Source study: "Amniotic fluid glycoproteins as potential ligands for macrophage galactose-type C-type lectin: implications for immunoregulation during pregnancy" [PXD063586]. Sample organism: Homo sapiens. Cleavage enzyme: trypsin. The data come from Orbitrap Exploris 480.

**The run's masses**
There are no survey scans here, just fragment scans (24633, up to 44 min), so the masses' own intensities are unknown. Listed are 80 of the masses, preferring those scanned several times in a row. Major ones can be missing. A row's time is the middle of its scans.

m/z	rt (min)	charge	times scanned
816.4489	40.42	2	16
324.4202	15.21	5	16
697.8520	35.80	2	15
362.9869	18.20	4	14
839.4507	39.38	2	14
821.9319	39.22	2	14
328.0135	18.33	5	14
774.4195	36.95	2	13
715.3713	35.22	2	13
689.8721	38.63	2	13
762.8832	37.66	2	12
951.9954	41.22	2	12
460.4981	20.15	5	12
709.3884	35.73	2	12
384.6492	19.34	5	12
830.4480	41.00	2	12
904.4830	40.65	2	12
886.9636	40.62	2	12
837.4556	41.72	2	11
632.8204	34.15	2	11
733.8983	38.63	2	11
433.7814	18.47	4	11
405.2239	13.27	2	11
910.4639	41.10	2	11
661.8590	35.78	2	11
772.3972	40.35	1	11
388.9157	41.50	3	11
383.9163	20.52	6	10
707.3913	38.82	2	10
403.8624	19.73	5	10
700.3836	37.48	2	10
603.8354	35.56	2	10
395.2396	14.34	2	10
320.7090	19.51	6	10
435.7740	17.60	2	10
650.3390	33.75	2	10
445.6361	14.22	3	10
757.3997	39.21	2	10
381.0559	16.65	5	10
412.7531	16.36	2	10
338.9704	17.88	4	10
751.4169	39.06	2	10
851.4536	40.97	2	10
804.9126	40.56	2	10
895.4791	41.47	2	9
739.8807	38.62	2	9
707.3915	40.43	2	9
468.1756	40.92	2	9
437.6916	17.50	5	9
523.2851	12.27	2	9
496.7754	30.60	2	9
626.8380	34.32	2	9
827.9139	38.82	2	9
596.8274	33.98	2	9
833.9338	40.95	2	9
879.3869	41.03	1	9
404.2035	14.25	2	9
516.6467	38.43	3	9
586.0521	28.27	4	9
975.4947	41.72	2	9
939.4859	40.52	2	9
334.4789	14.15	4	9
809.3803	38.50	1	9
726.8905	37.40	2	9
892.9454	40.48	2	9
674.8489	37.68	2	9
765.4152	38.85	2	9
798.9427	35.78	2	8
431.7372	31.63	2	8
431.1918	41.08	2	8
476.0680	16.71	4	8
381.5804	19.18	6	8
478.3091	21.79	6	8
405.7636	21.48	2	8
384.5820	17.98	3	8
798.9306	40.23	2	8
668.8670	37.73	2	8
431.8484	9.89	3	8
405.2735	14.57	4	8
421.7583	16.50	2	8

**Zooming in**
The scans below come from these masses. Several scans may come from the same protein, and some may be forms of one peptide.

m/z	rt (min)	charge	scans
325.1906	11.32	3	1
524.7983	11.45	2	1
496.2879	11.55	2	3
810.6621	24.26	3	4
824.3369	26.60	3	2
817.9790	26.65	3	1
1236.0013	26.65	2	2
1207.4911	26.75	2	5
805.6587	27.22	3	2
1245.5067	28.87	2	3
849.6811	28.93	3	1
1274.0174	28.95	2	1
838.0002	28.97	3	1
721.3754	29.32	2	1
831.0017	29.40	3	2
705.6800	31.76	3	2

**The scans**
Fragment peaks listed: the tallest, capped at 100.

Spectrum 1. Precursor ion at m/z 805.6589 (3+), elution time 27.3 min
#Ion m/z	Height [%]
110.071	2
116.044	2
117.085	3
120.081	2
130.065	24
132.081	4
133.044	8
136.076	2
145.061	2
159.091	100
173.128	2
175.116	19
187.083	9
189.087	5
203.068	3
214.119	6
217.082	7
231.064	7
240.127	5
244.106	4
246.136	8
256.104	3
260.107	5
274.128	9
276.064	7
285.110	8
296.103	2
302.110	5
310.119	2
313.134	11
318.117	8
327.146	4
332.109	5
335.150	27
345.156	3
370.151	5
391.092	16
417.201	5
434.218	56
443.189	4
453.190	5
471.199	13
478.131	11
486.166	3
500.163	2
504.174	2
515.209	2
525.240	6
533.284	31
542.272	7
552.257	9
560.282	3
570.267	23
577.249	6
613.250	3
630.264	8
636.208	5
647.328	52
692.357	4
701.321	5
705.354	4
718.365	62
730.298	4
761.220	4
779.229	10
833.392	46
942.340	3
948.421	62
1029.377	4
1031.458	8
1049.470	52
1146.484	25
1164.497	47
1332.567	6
Likeliest peptide: GSWGTVC[+57.0215]DDSWDTN[+0.9840]DANVVC[+57.0215]R
Assignment confidence: confident
Could also be: none in contention
Source protein: Scavenger receptor cysteine-rich domain-containing protein DMBT1 (DMBT1, Q9UGM3)
Peaks accounted for:
  133.044 immonium C(cam)
  145.061 b2
  159.091 immonium W
  175.116 y1
  189.087 int DT-CO
  203.068 int DS
  214.119 int NV
  217.082 int DT
  244.106 int WG
  260.107 int VC[+57.0215]
  276.064 int C[+57.0215]D
  327.146 int WGT-H2O
  332.109 int DTN[+0.9840]
  335.150 y2
  345.156 int WGT
  370.151 b4-H2O
  391.092 int C[+57.0215]DD
  417.201 y7++
  434.218 y3
  471.199 b5-H2O
  504.174 int DDSW
  525.240 y9++
  533.284 y4
  570.267 b6-H2O
  647.328 y5
  718.365 y6
  730.298 b7-H2O
  833.392 y7
  948.421 y8
  1031.458 y9-H2O
  1049.470 y9
  1146.484 y10-H2O
  1164.497 y10
  1332.567 y11-H2O

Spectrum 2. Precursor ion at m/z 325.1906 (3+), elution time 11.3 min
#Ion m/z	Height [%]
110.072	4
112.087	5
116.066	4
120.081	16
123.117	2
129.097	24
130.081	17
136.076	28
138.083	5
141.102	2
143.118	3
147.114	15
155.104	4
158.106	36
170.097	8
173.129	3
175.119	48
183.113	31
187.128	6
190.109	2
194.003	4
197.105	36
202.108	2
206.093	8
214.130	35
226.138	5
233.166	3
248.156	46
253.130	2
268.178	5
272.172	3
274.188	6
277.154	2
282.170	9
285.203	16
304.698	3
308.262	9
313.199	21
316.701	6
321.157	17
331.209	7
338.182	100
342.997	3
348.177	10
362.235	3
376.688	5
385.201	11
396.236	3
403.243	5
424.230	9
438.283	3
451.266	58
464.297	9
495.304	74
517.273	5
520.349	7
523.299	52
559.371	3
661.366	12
Likeliest peptide: GRVE[-18.0106]VLYR
Assignment confidence: fairly confident
Could also be: none in contention
Source protein: Scavenger receptor cysteine-rich domain-containing protein DMBT1 (DMBT1, Q9UGM3)
Peaks accounted for:
  112.087 immonium R-NH3
  136.076 immonium Y
  175.119 y1
  197.105 b2-NH3
  214.130 b2
  226.138 y3++
  277.154 int LY
  285.203 a3
  313.199 b3
  321.157 y2-NH3
  338.182 y2
  396.236 a4
  424.230 b4
  451.266 y3
  495.304 a5
  523.299 b5
  661.366 y5

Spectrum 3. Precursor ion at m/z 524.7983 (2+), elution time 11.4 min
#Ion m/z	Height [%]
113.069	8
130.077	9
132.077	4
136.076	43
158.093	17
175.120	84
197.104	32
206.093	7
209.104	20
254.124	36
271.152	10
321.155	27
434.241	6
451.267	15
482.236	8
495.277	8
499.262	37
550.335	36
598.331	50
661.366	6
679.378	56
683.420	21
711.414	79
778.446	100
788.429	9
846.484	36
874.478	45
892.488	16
Relative to scan 2, the neutral mass is about 75.03 Da heavier. Recurring here: scan 2's y1 and y3. Shifted by that mass: scan 2's b4 to 499.262, b5 to 598.331.
Likeliest peptide: [+57.0215]-GRVEVLYR
Assignment confidence: leaning
Could also be: none in contention
Source protein: Scavenger receptor cysteine-rich domain-containing protein DMBT1 (DMBT1, Q9UGM3), if the peptide is right
Peaks accounted for:
  136.076 immonium Y
  158.093 y1-NH3
  175.120 y1
  254.124 b2-NH3
  271.152 b2
  321.155 y2-NH3
  434.241 y3-NH3
  451.267 y3
  482.236 b4-NH3
  499.262 b4
  550.335 y4
  598.331 b5
  661.366 y5-H2O
  679.378 y5
  683.420 a6
  711.414 b6
  778.446 y6
  846.484 a7
  874.478 b7

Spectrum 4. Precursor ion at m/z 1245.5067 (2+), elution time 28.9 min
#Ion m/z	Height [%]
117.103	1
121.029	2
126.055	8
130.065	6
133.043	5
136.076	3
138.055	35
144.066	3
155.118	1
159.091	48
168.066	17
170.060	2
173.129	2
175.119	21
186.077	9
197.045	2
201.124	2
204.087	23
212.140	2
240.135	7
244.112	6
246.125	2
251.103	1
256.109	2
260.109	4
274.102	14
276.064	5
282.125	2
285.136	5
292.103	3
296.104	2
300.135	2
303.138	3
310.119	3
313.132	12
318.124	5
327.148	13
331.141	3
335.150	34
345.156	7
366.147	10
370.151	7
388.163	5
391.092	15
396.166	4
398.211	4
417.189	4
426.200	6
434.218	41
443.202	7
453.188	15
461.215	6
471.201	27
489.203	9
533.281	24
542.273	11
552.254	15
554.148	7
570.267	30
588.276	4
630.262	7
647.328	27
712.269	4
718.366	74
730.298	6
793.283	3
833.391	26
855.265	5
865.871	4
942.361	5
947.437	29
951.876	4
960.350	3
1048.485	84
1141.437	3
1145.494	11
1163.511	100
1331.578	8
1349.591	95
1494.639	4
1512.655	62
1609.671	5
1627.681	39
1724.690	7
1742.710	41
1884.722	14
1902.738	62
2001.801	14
Likeliest peptide: GSWGTVC[+57.0215]DDYWDTNDANVVC[+57.0215]R
Assignment confidence: confident
Could also be: none in contention
Source protein: Scavenger receptor cysteine-rich domain-containing protein DMBT1 (DMBT1, Q9UGM3)
Peaks accounted for:
  133.043 immonium C(cam)
  136.076 immonium Y
  159.091 immonium W
  173.129 int TV-CO
  175.119 y1
  201.124 int TV
  260.109 int VC[+57.0215]
  276.064 int C[+57.0215]D
  313.132 b3-H2O
  318.124 y2-NH3
  327.148 int WGT-H2O
  331.141 b3
  335.150 y2
  345.156 int WGT
  370.151 b4-H2O
  388.163 b4
  391.092 int C[+57.0215]DD
  417.189 y3-NH3
  434.218 y3
  471.201 b5-H2O
  533.281 y4
  570.267 b6-H2O
  588.276 b6
  647.328 y5
  718.366 y6
  730.298 b7-H2O
  833.391 y7
  947.437 y8
  951.876 y15++
  960.350 b9-H2O
  1048.485 y9
  1145.494 y10-H2O
  1163.511 y10
  1331.578 y11-H2O
  1349.591 y11
  1494.639 y12-H2O
  1512.655 y12
  1609.671 y13-H2O
  1627.681 y13
  1724.690 y14-H2O
  1742.710 y14
  1884.722 y15-H2O
  1902.738 y15
  2001.801 y16

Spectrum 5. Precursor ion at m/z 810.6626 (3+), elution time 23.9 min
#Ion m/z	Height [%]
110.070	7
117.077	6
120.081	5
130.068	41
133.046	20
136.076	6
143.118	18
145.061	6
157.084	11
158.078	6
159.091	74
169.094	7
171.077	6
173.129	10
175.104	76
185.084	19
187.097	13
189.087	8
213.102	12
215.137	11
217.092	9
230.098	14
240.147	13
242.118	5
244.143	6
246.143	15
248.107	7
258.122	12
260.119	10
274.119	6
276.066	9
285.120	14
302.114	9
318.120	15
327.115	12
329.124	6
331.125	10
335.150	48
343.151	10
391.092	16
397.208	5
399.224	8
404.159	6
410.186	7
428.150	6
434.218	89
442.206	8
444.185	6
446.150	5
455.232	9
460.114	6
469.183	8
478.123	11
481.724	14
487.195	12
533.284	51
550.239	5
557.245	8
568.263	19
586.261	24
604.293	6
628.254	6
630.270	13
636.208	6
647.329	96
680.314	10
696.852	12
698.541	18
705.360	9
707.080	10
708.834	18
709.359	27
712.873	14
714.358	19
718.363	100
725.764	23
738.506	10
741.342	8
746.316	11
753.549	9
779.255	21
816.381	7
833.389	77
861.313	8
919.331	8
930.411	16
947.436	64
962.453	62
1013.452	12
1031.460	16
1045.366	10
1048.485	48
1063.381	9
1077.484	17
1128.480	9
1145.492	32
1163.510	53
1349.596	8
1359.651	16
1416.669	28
Compared with scan 1, the neutral mass is about 15.01 Da heavier. Shared peaks include scan 1's b2, y2, y3, y4, y5, y6 and y7.
Likeliest peptide: GSW[+15.9949]GTVC[+57.0215]DDSWDTNDANVVC[+57.0215]R
Assignment confidence: leaning
Could also be: none in contention
Source protein: Scavenger receptor cysteine-rich domain-containing protein DMBT1 (DMBT1, Q9UGM3), if the peptide is right
Peaks accounted for:
  145.061 b2
  159.091 immonium W
  274.119 int SW
  276.066 int C[+57.0215]D
  302.114 int WD
  318.120 y2-NH3
  329.124 b3-H2O
  331.125 int DTN
  335.150 y2
  391.092 int C[+57.0215]DD
  404.159 b4
  434.218 y3
  446.150 int DTND
  478.123 int C[+57.0215]DDS
  487.195 b5-H2O
  533.284 y4
  586.261 b6-H2O
  647.329 y5
  718.363 y6
  833.389 y7
  861.313 b8-H2O
  930.411 y8-NH3
  947.436 y8
  1031.460 y9-NH3
  1048.485 y9
  1063.381 b10-H2O
  1145.492 y10-H2O
  1163.510 y10
  1349.596 y11

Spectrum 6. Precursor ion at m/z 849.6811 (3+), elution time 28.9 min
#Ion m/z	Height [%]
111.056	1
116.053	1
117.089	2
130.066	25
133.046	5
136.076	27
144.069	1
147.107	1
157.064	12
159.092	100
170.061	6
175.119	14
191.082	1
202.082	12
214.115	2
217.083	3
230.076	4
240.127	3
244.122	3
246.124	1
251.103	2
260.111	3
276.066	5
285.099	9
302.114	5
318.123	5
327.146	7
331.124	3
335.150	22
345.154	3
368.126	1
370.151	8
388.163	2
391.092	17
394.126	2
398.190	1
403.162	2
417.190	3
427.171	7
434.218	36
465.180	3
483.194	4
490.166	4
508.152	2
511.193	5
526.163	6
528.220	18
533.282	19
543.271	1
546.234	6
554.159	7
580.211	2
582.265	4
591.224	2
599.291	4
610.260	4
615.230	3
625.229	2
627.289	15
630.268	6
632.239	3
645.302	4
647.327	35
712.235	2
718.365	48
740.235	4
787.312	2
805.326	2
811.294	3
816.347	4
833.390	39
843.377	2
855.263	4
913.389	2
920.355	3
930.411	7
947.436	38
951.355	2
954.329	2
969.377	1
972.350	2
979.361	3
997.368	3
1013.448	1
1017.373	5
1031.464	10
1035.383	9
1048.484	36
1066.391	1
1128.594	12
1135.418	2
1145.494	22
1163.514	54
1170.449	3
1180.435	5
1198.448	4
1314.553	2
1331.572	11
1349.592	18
Relative to scan 4, this peptide measures about 57.02 Da heavier. The peaks in common include that scan's y4, y5, y6, y7, y8, y9, y10 and y11. Shifted by that mass: that scan's b3 to 388.163, b6 to 645.302.
Likeliest peptide: [+57.0215]-GSWGTVC[+57.0215]DDYWDTNDANVVC[+57.0215]R
Assignment confidence: tentative
Could also be: none in contention
Source protein: Scavenger receptor cysteine-rich domain-containing protein DMBT1 (DMBT1, Q9UGM3), if the peptide is right
Peaks accounted for:
  136.076 immonium Y
  159.092 immonium W
  175.119 y1
  202.082 b2
  217.083 int DT
  230.076 int ND
  276.066 int C[+57.0215]D
  302.114 int WD
  318.123 y2-NH3
  327.146 int WGT-H2O
  331.124 int DTN
  335.150 y2
  345.154 int WGT
  370.151 b3-H2O
  388.163 b3
  391.092 int C[+57.0215]DD
  394.126 int DDY
  403.162 int WDT
  417.190 y3-NH3
  427.171 b4-H2O
  434.218 y3
  465.180 int DYW
  528.220 b5-H2O
  533.282 y4
  546.234 b5
  554.159 int C[+57.0215]DDY
  582.265 y10++
  627.289 b6-H2O
  645.302 b6
  647.327 y5
  718.365 y6
  787.312 b7-H2O
  805.326 b7
  833.390 y7
  920.355 b8
  930.411 y8-NH3
  947.436 y8
  1017.373 b9-H2O
  1031.464 y9-NH3
  1035.383 b9
  1048.484 y9
  1145.494 y10-H2O
  1163.514 y10
  1170.449 a10
  1180.435 b10-H2O
  1198.448 b10
  1331.572 y11-H2O
  1349.592 y11

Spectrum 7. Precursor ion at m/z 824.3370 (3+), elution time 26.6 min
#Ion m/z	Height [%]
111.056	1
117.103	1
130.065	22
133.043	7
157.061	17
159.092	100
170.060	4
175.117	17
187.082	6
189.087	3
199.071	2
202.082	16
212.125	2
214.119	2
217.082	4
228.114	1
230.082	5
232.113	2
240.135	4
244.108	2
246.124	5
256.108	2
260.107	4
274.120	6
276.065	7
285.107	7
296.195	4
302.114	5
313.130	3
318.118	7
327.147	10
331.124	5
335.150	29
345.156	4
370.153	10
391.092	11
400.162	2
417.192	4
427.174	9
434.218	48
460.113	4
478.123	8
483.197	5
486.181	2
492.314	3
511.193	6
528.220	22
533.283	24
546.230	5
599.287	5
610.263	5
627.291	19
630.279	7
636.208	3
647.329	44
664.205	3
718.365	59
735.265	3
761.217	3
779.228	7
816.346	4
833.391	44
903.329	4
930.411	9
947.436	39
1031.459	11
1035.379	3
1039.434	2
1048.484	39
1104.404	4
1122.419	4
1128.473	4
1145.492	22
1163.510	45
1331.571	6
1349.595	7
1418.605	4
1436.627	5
Relative to scan 1, the neutral mass is about 56.03 Da heavier. Shared peaks include that scan's y1, y2, y3, y4, y5, y6 and y7.
Likeliest peptide: [+57.0215]-GSWGTVC[+57.0215]DDSWDTNDANVVC[+57.0215]R
Assignment confidence: tentative
Could also be: none in contention
Source protein: Scavenger receptor cysteine-rich domain-containing protein DMBT1 (DMBT1, Q9UGM3), if the peptide is right
Peaks accounted for:
  133.043 immonium C(cam)
  159.092 immonium W
  175.117 y1
  189.087 int DT-CO
  199.071 int DT-H2O
  202.082 b2
  214.119 int NV
  217.082 int DT
  232.113 int VC[+57.0215]-CO
  244.108 int WG
  246.124 int SW-CO
  256.108 int SW-H2O
  260.107 int VC[+57.0215]
  274.120 int SW
  276.065 int C[+57.0215]D
  302.114 int WD
  327.147 int WGT-H2O
  331.124 int DTN
  335.150 y2
  345.156 int WGT
  370.153 b3-H2O
  391.092 int C[+57.0215]DD
  427.174 b4-H2O
  434.218 y3
  478.123 int C[+57.0215]DDS
  528.220 b5-H2O
  533.283 y4
  546.230 b5
  627.291 b6-H2O
  647.329 y5
  718.365 y6
  833.391 y7
  930.411 y8-NH3
  947.436 y8
  1031.459 y9-NH3
  1035.379 b9
  1048.484 y9
  1104.404 b10-H2O
  1122.419 b10
  1145.492 y10-H2O
  1163.510 y10
  1331.571 y11-H2O
  1349.595 y11
  1418.605 y12-H2O
  1436.627 y12

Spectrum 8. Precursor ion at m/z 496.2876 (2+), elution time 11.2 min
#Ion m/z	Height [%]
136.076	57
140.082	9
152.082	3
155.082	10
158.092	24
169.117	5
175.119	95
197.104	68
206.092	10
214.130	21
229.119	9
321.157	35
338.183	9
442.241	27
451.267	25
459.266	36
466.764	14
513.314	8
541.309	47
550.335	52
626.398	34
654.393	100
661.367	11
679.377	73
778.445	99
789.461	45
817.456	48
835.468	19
Against scan 2, this peptide measures about 18.01 Da heavier. Recurring here: that scan's b2, y1, y2 and y3. Moved by the same mass: that scan's b4 to 442.241, b5 to 541.309, y5 to 679.377.
Likeliest peptide: GRVEVLYR
Assignment confidence: confident
Could also be: none in contention
Source protein: Scavenger receptor cysteine-rich domain-containing protein DMBT1 (DMBT1, Q9UGM3)
Peaks accounted for:
  136.076 immonium Y
  158.092 y1-NH3
  175.119 y1
  197.104 b2-NH3
  214.130 b2
  229.119 int VE
  321.157 y2-NH3
  338.183 y2
  442.241 b4
  451.267 y3
  459.266 y7-NH3++
  513.314 a5
  541.309 b5
  550.335 y4
  626.398 a6
  654.393 b6
  661.367 y5-H2O
  679.377 y5
  778.445 y6
  789.461 a7
  817.456 b7

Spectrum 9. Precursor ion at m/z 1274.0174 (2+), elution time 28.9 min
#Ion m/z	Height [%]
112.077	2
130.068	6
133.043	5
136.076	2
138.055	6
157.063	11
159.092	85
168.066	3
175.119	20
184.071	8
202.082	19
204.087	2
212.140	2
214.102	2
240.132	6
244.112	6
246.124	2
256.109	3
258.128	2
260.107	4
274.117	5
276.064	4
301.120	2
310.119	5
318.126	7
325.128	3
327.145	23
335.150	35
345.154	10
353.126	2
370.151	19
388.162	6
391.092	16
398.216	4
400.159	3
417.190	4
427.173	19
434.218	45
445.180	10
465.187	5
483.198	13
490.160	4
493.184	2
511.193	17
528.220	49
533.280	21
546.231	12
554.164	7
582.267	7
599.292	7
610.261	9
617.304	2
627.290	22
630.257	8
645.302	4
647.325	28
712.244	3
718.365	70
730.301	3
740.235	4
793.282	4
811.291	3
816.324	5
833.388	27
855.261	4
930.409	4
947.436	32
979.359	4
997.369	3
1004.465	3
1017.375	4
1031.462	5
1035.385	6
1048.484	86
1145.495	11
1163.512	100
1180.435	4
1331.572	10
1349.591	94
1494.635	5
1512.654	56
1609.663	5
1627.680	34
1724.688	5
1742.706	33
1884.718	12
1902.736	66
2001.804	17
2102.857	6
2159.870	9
Compared with scan 4, this peptide measures about 57.02 Da heavier. Shared peaks include scan 4's y9, y10, y11, y12, y13, y14, y15 and y16. Shifted by that mass: that scan's b3 to 388.162, b4 to 445.180, b6 to 645.302.
Likeliest peptide: [+57.0215]-GSWGTVC[+57.0215]DDYWDTNDANVVC[+57.0215]R
Assignment confidence: leaning
Could also be: none in contention
Source protein: Scavenger receptor cysteine-rich domain-containing protein DMBT1 (DMBT1, Q9UGM3), if the peptide is right
Peaks accounted for:
  133.043 immonium C(cam)
  136.076 immonium Y
  159.092 immonium W
  175.119 y1
  184.071 b2-H2O
  202.082 b2
  246.124 int SW-CO
  256.109 int SW-H2O
  260.107 int VC[+57.0215]
  274.117 int SW
  276.064 int C[+57.0215]D
  318.126 y2-NH3
  327.145 int WGT-H2O
  335.150 y2
  345.154 int WGT
  370.151 b3-H2O
  388.162 b3
  391.092 int C[+57.0215]DD
  417.190 y3-NH3
  427.173 b4-H2O
  434.218 y3
  445.180 b4
  490.160 int VC[+57.0215]DD
  528.220 b5-H2O
  546.231 b5
  617.304 a6
  627.290 b6-H2O
  645.302 b6
  647.325 y5
  718.365 y6
  833.388 y7
  930.409 y8-NH3
  947.436 y8
  1017.375 b9-H2O
  1031.462 y9-NH3
  1035.385 b9
  1048.484 y9
  1145.495 y10-H2O
  1163.512 y10
  1180.435 b10-H2O
  1331.572 y11-H2O
  1349.591 y11
  1494.635 y12-H2O
  1512.654 y12
  1609.663 y13-H2O
  1627.680 y13
  1724.688 y14-H2O
  1742.706 y14
  1884.718 y15-H2O
  1902.736 y15
  2001.804 y16
  2102.857 y17
  2159.870 y18

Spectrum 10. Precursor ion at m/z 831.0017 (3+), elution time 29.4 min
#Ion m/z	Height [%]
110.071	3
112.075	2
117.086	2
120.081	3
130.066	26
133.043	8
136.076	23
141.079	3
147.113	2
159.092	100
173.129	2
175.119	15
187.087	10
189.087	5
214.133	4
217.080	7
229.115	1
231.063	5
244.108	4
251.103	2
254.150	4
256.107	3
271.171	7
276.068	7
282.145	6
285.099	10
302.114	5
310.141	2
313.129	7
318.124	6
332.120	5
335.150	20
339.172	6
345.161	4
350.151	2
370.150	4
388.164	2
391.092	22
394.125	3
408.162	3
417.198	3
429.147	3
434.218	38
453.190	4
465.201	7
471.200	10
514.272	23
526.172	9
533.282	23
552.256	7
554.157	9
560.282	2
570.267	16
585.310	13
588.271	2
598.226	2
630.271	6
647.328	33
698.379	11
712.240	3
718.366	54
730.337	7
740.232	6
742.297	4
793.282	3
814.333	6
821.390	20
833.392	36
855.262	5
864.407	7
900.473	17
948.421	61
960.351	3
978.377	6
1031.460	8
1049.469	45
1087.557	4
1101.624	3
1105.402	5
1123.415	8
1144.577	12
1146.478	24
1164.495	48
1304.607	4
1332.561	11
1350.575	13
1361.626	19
Relative to scan 4, the neutral mass is about 0.98 Da heavier. Shared peaks include scan 4's b4, y1, y2, y3, y4, y5, y6 and y7. Moved by the same mass: scan 4's y8 to 948.421, y9 to 1049.469, y10 to 1164.495, y11 to 1350.575.
Likeliest peptide: GSWGTVC[+57.0215]DDYWDTN[+0.9840]DANVVC[+57.0215]R
Assignment confidence: confident
Could also be: none in contention
Source protein: Scavenger receptor cysteine-rich domain-containing protein DMBT1 (DMBT1, Q9UGM3)
Peaks accounted for:
  133.043 immonium C(cam)
  136.076 immonium Y
  159.092 immonium W
  175.119 y1
  189.087 int DT-CO
  217.080 int DT
  231.063 int DD
  244.108 int WG
  276.068 int C[+57.0215]D
  302.114 int WD
  313.129 b3-H2O
  318.124 y2-NH3
  335.150 y2
  350.151 int YW
  370.150 b4-H2O
  388.164 b4
  391.092 int C[+57.0215]DD
  394.125 int DDY
  417.198 y7++
  434.218 y3
  471.200 b5-H2O
  533.282 y4
  554.157 int C[+57.0215]DDY
  570.267 b6-H2O
  647.328 y5
  718.366 y6
  833.392 y7
  948.421 y8
  960.351 b9-H2O
  1031.460 y9-H2O
  1049.469 y9
  1123.415 b10-H2O
  1146.478 y10-H2O
  1164.495 y10
  1332.561 y11-H2O
  1350.575 y11

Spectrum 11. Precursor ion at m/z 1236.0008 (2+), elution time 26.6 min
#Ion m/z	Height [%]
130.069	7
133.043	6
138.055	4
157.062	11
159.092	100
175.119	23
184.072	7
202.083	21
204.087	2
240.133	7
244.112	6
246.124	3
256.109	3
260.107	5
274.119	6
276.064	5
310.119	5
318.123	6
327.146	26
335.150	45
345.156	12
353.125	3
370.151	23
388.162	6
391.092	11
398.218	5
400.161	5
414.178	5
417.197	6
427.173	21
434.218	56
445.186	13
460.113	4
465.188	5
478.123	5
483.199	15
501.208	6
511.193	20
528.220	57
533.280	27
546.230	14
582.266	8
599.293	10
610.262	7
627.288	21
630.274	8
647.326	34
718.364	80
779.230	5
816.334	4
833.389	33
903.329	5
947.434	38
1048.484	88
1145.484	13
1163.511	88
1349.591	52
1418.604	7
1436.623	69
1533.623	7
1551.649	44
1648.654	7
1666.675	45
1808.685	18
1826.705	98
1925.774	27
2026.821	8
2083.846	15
Relative to scan 1, the neutral mass is about 56.03 Da heavier. Recurring here: that scan's y1, y2, y3, y5, y6 and y7.
Likeliest peptide: [+57.0215]-GSWGTVC[+57.0215]DDSWDTNDANVVC[+57.0215]R
Assignment confidence: tentative
Could also be: none in contention
Source protein: Scavenger receptor cysteine-rich domain-containing protein DMBT1 (DMBT1, Q9UGM3), if the peptide is right
Peaks accounted for:
  133.043 immonium C(cam)
  159.092 immonium W
  175.119 y1
  184.072 b2-H2O
  202.083 b2
  246.124 int SW-CO
  256.109 int SW-H2O
  260.107 int VC[+57.0215]
  274.119 int SW
  276.064 int C[+57.0215]D
  318.123 y2-NH3
  327.146 int WGT-H2O
  335.150 y2
  345.156 int WGT
  370.151 b3-H2O
  388.162 b3
  391.092 int C[+57.0215]DD
  427.173 b4-H2O
  434.218 y3
  445.186 b4
  478.123 int C[+57.0215]DDS
  528.220 b5-H2O
  546.230 b5
  627.288 b6-H2O
  647.326 y5
  718.364 y6
  833.389 y7
  947.434 y8
  1048.484 y9
  1163.511 y10
  1349.591 y11
  1418.604 y12-H2O
  1436.623 y12
  1551.649 y13
  1648.654 y14-H2O
  1666.675 y14
  1808.685 y15-H2O
  1826.705 y15
  1925.774 y16
  2026.821 y17
  2083.846 y18

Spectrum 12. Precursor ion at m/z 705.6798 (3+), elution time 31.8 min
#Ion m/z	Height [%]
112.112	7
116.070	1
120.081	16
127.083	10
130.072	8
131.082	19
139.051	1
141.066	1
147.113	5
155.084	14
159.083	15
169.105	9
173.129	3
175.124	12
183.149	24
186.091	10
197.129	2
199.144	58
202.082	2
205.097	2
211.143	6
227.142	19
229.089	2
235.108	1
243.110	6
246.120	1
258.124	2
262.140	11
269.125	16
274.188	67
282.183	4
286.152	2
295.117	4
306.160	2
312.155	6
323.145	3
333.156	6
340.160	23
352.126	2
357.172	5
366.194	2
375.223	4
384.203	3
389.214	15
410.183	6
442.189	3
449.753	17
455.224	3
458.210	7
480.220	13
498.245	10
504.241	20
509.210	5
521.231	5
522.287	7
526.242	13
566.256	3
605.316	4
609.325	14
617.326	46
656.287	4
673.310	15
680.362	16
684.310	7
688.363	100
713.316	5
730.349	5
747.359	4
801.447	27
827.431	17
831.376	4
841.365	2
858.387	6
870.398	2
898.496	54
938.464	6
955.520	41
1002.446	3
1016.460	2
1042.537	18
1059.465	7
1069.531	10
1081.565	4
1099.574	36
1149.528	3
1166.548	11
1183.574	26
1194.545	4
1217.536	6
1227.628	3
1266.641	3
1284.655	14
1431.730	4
Likeliest peptide: SAPGNAWFGQGSGPIALDDVR
Assignment confidence: confident
Could also be: none in contention
Source protein: Scavenger receptor cysteine-rich domain-containing protein DMBT1 (DMBT1, Q9UGM3)
Peaks accounted for:
  120.081 immonium F
  131.082 a2
  141.066 b2-H2O
  183.149 int PI-CO
  202.082 int GSG
  205.097 int FG
  211.143 int PI
  243.110 int GNA
  258.124 int AW
  269.125 int PGN
  274.188 y2
  282.183 int PIA
  333.156 int FGQ
  340.160 int APGN
  389.214 y3
  449.753 y8++
  480.220 b6-H2O
  504.241 y4
  526.242 int PGNAW
  605.316 y12-H2O++
  617.326 y5
  673.310 int PGNAWF
  684.310 b7
  688.363 y6
  801.447 y7
  831.376 b8
  898.496 y8
  955.520 y9
  1016.460 b10
  1081.565 y11-H2O
  1099.574 y11
  1217.536 b13
  1227.628 y12
  1266.641 y13-H2O
  1284.655 y13
  1431.730 y14

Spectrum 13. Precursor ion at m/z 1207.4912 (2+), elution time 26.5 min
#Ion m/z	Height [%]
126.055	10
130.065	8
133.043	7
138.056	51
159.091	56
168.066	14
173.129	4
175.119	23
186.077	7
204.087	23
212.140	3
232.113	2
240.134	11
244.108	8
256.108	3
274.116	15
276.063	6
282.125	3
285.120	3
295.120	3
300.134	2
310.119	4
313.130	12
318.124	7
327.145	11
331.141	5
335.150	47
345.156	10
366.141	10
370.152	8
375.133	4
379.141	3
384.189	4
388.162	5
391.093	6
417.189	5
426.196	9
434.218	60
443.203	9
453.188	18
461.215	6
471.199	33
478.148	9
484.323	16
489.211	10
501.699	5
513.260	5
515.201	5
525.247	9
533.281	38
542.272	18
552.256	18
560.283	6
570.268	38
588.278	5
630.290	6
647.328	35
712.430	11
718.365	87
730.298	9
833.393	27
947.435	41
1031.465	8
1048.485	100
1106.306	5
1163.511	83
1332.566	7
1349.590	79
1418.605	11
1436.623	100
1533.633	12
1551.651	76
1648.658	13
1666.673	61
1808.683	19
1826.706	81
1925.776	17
Against scan 1, this peptide measures about 0.99 Da lighter. Recurring here: that scan's y1, y2, y3, y5, y6 and y7. Moved by the same mass: that scan's y8 to 947.435, y9 to 1048.485, y10 to 1163.511.
Likeliest peptide: GSWGTVC[+57.0215]DDSWDTNDANVVC[+57.0215]R
Assignment confidence: confident
Could also be: none in contention
Source protein: Scavenger receptor cysteine-rich domain-containing protein DMBT1 (DMBT1, Q9UGM3)
Peaks accounted for:
  133.043 immonium C(cam)
  159.091 immonium W
  175.119 y1
  244.108 int WG
  276.063 int C[+57.0215]D
  313.130 b3-H2O
  318.124 y2-NH3
  327.145 int WGT-H2O
  331.141 b3
  335.150 y2
  345.156 int WGT
  370.152 b4-H2O
  375.133 int VC[+57.0215]D
  388.162 b4
  391.093 int C[+57.0215]DD
  417.189 y3-NH3
  434.218 y3
  461.215 a5
  471.199 b5-H2O
  489.211 b5
  560.283 a6
  570.268 b6-H2O
  588.278 b6
  647.328 y5
  718.365 y6
  730.298 b7-H2O
  833.393 y7
  947.435 y8
  1031.465 y9-NH3
  1048.485 y9
  1163.511 y10
  1332.566 y11-NH3
  1349.590 y11
  1418.605 y12-H2O
  1436.623 y12
  1533.633 y13-H2O
  1551.651 y13
  1648.658 y14-H2O
  1666.673 y14
  1808.683 y15-H2O
  1826.706 y15
  1925.776 y16

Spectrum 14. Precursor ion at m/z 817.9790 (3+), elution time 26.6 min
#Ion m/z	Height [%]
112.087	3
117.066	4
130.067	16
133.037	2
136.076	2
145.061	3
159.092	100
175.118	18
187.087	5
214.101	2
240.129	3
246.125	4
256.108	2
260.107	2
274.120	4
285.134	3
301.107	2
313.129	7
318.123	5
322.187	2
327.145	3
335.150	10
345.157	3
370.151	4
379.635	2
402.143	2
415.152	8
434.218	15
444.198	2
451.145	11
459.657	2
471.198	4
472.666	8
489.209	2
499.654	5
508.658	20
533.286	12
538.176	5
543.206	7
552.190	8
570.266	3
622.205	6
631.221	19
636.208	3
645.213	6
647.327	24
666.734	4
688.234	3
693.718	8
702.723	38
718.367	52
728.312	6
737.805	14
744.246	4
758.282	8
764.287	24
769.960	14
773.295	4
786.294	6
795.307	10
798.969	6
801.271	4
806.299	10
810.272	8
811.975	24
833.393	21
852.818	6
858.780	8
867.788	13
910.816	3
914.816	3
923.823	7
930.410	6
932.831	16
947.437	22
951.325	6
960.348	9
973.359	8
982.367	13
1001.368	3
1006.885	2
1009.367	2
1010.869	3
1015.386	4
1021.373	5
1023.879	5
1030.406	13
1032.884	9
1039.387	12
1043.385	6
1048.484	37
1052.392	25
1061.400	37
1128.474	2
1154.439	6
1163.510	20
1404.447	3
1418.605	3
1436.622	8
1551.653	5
Relative to scan 13, this peptide measures about 37.95 Da heavier. Recurring here: that scan's y5, y6, y7, y8, y9, y10, y12 and y13.
Likeliest peptide: GSWGTVC[+57.0215]DDSWDTNDANVVC[+57.0215]R + a calcium ion in place of two protons (+37.947 Da) (site open)
Assignment confidence: fairly confident
Could also be: none in contention
Source protein: Scavenger receptor cysteine-rich domain-containing protein DMBT1 (DMBT1, Q9UGM3)
Peaks accounted for:
  112.087 immonium R-NH3
  117.066 a2
  145.061 b2
  159.092 immonium W
  175.118 y1
  246.125 int SW-CO
  256.108 int SW-H2O
  260.107 int VC[+57.0215]
  274.120 int SW
  313.129 b3-H2O
  318.123 y2-NH3
  327.145 int WGT-H2O
  335.150 y2
  345.157 int WGT
  370.151 b4-H2O
  434.218 y3
  471.198 b5-H2O
  489.209 b5
  533.286 y4
  570.266 b6-H2O
  647.327 y5
  718.367 y6
  769.960 y19+++
  798.969 y20+++
  811.975 precursor-H2O+++
  833.393 y7
  852.818 y14++
  923.823 y15-H2O++
  930.410 y8-NH3
  932.831 y15++
  947.437 y8
  973.359 y16-H2O++
  982.367 y16++
  1023.879 y17-H2O++
  1032.884 y17++
  1048.484 y9
  1052.392 y18-H2O++
  1061.400 y18++
  1154.439 y19++
  1163.510 y10
  1404.447 b12
  1418.605 y12-H2O
  1436.622 y12
  1551.653 y13

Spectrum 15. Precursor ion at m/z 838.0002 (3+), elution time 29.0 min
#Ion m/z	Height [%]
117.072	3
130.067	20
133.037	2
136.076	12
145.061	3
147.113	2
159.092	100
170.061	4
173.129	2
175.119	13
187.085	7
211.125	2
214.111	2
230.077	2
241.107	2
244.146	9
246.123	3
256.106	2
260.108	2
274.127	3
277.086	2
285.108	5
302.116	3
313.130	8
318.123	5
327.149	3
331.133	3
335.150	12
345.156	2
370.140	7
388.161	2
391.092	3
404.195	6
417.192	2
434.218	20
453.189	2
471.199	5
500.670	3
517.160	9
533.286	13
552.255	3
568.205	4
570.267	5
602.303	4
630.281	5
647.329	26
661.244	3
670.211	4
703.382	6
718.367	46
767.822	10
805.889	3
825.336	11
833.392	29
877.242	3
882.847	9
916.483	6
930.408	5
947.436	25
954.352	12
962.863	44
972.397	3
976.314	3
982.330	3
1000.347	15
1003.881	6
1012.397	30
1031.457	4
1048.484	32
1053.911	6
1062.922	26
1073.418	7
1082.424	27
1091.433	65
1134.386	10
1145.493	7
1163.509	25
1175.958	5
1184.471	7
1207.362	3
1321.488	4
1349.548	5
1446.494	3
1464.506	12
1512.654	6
Compared with scan 4, this peptide measures about 21.98 Da heavier. Recurring here: that scan's y4, y5, y6, y7, y8, y9, y10 and y12. Moved by the same mass, divided by the ion's charge: that scan's y15++ to 962.863.
Likeliest peptide: GSWGTVC[+57.0215]DDYWDTNDANVVC[+57.0215]R + a sodium ion in place of a proton (+21.982 Da) (site open)
Assignment confidence: fairly confident
Could also be: none in contention
Source protein: Scavenger receptor cysteine-rich domain-containing protein DMBT1 (DMBT1, Q9UGM3)
Peaks accounted for:
  136.076 immonium Y
  145.061 b2
  159.092 immonium W
  175.119 y1
  230.077 int ND
  260.108 int VC[+57.0215]
  302.116 int WD
  313.130 b3-H2O
  318.123 y2-NH3
  335.150 y2
  345.156 int WGT
  388.161 b4
  434.218 y3
  471.199 b5-H2O
  533.286 y4
  570.267 b6-H2O
  647.329 y5
  718.367 y6
  825.336 y13++
  833.392 y7
  882.847 y14++
  930.408 y8-NH3
  947.436 y8
  954.352 y15-NH3++
  962.863 y15++
  982.330 b9-H2O
  1000.347 b9
  1003.881 y16-NH3++
  1012.397 y16++
  1031.457 y9-NH3
  1048.484 y9
  1053.911 y17-H2O++
  1062.922 y17++
  1082.424 y18-H2O++
  1091.433 y18++
  1145.493 y10-H2O
  1163.509 y10
  1175.958 y19-NH3++
  1184.471 y19++
  1446.494 b12-H2O
  1464.506 b12
  1512.654 y12

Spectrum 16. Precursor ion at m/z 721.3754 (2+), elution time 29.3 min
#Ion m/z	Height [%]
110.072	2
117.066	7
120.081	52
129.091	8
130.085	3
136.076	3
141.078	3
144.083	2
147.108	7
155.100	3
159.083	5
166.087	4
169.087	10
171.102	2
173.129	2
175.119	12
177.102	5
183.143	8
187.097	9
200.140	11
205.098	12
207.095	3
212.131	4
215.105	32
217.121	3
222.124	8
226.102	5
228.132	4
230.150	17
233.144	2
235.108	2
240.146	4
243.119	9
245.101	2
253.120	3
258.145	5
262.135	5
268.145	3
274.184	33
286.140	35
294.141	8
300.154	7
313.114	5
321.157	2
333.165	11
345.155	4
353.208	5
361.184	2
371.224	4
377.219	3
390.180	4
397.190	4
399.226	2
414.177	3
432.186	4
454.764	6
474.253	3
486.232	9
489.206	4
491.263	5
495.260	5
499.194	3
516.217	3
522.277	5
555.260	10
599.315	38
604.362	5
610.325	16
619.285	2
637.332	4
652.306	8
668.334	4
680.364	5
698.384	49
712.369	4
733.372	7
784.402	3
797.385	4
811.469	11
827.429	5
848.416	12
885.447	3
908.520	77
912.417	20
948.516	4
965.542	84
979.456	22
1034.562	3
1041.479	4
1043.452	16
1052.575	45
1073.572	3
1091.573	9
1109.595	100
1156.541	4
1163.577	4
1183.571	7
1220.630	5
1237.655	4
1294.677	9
Likeliest peptide: FGQGSGPIVLD[-18.0106]DVR
Assignment confidence: tentative
Could also be: FGQGSGPIVLDD[-18.0106]VR - tentative
The peaks do not settle the modification site.
Source protein: Scavenger receptor cysteine-rich domain-containing protein DMBT1 (DMBT1, Q9UGM3)
Fragments explained for the leading candidate:
  120.081 immonium F
  175.119 y1
  177.102 a2
  205.098 b2
  274.184 y2
  390.180 b4
  454.764 y8++
  486.232 y4
  516.217 b6-H2O
  599.315 y5
  610.325 y12-H2O++
  698.384 y6
  712.369 precursor-H2O++
  811.469 y7
  908.520 y8
  948.516 y9-NH3
  965.542 y9
  1034.562 y10-H2O
  1052.575 y10
  1109.595 y11
  1220.630 y12-NH3
  1237.655 y12
  1294.677 y13

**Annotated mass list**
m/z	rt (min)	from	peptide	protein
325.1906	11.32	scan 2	GRVE[-18.0106]VLYR	DMBT1
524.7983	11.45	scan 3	[+57.0215]-GRVEVLYR (uncertain)	DMBT1, if the peptide is right
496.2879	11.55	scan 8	GRVEVLYR	DMBT1
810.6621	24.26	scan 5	GSW[+15.9949]GTVC[+57.0215]DDSWDTNDANVVC[+57.0215]R (uncertain)	DMBT1, if the peptide is right
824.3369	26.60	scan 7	[+57.0215]-GSWGTVC[+57.0215]DDSWDTNDANVVC[+57.0215]R (uncertain)	DMBT1, if the peptide is right
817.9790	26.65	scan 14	GSWGTVC[+57.0215]DDSWDTNDANVVC[+57.0215]R and a calcium ion in place of two protons (+37.947 Da), position not fixed by the fragments	DMBT1
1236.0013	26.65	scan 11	[+57.0215]-GSWGTVC[+57.0215]DDSWDTNDANVVC[+57.0215]R (uncertain)	DMBT1, if the peptide is right
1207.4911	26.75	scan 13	GSWGTVC[+57.0215]DDSWDTNDANVVC[+57.0215]R	DMBT1
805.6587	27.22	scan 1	GSWGTVC[+57.0215]DDSWDTN[+0.9840]DANVVC[+57.0215]R	DMBT1
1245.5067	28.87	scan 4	GSWGTVC[+57.0215]DDYWDTNDANVVC[+57.0215]R	DMBT1
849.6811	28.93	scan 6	[+57.0215]-GSWGTVC[+57.0215]DDYWDTNDANVVC[+57.0215]R (uncertain)	DMBT1, if the peptide is right
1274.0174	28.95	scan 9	[+57.0215]-GSWGTVC[+57.0215]DDYWDTNDANVVC[+57.0215]R (uncertain)	DMBT1, if the peptide is right
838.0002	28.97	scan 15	GSWGTVC[+57.0215]DDYWDTNDANVVC[+57.0215]R with a sodium ion in place of a proton (+21.982 Da); the site is not settled	DMBT1
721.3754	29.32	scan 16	FGQGSGPIVLD[-18.0106]DVR (site uncertain)	DMBT1
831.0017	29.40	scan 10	GSWGTVC[+57.0215]DDYWDTN[+0.9840]DANVVC[+57.0215]R	DMBT1
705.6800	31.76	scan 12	SAPGNAWFGQGSGPIALDDVR	DMBT1

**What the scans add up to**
- Scans 1, 2, 4, 8, 10, 12, 13, 14, 15 and 16: 5 peptides of Scavenger receptor cysteine-rich domain-containing protein DMBT1 (DMBT1, Q9UGM3). These scans cover residues 121-141, 150-170, 245-273 and 289-302 of its 2413 residues. Scans 3, 5, 6, 7, 9 and 11 may belong here too.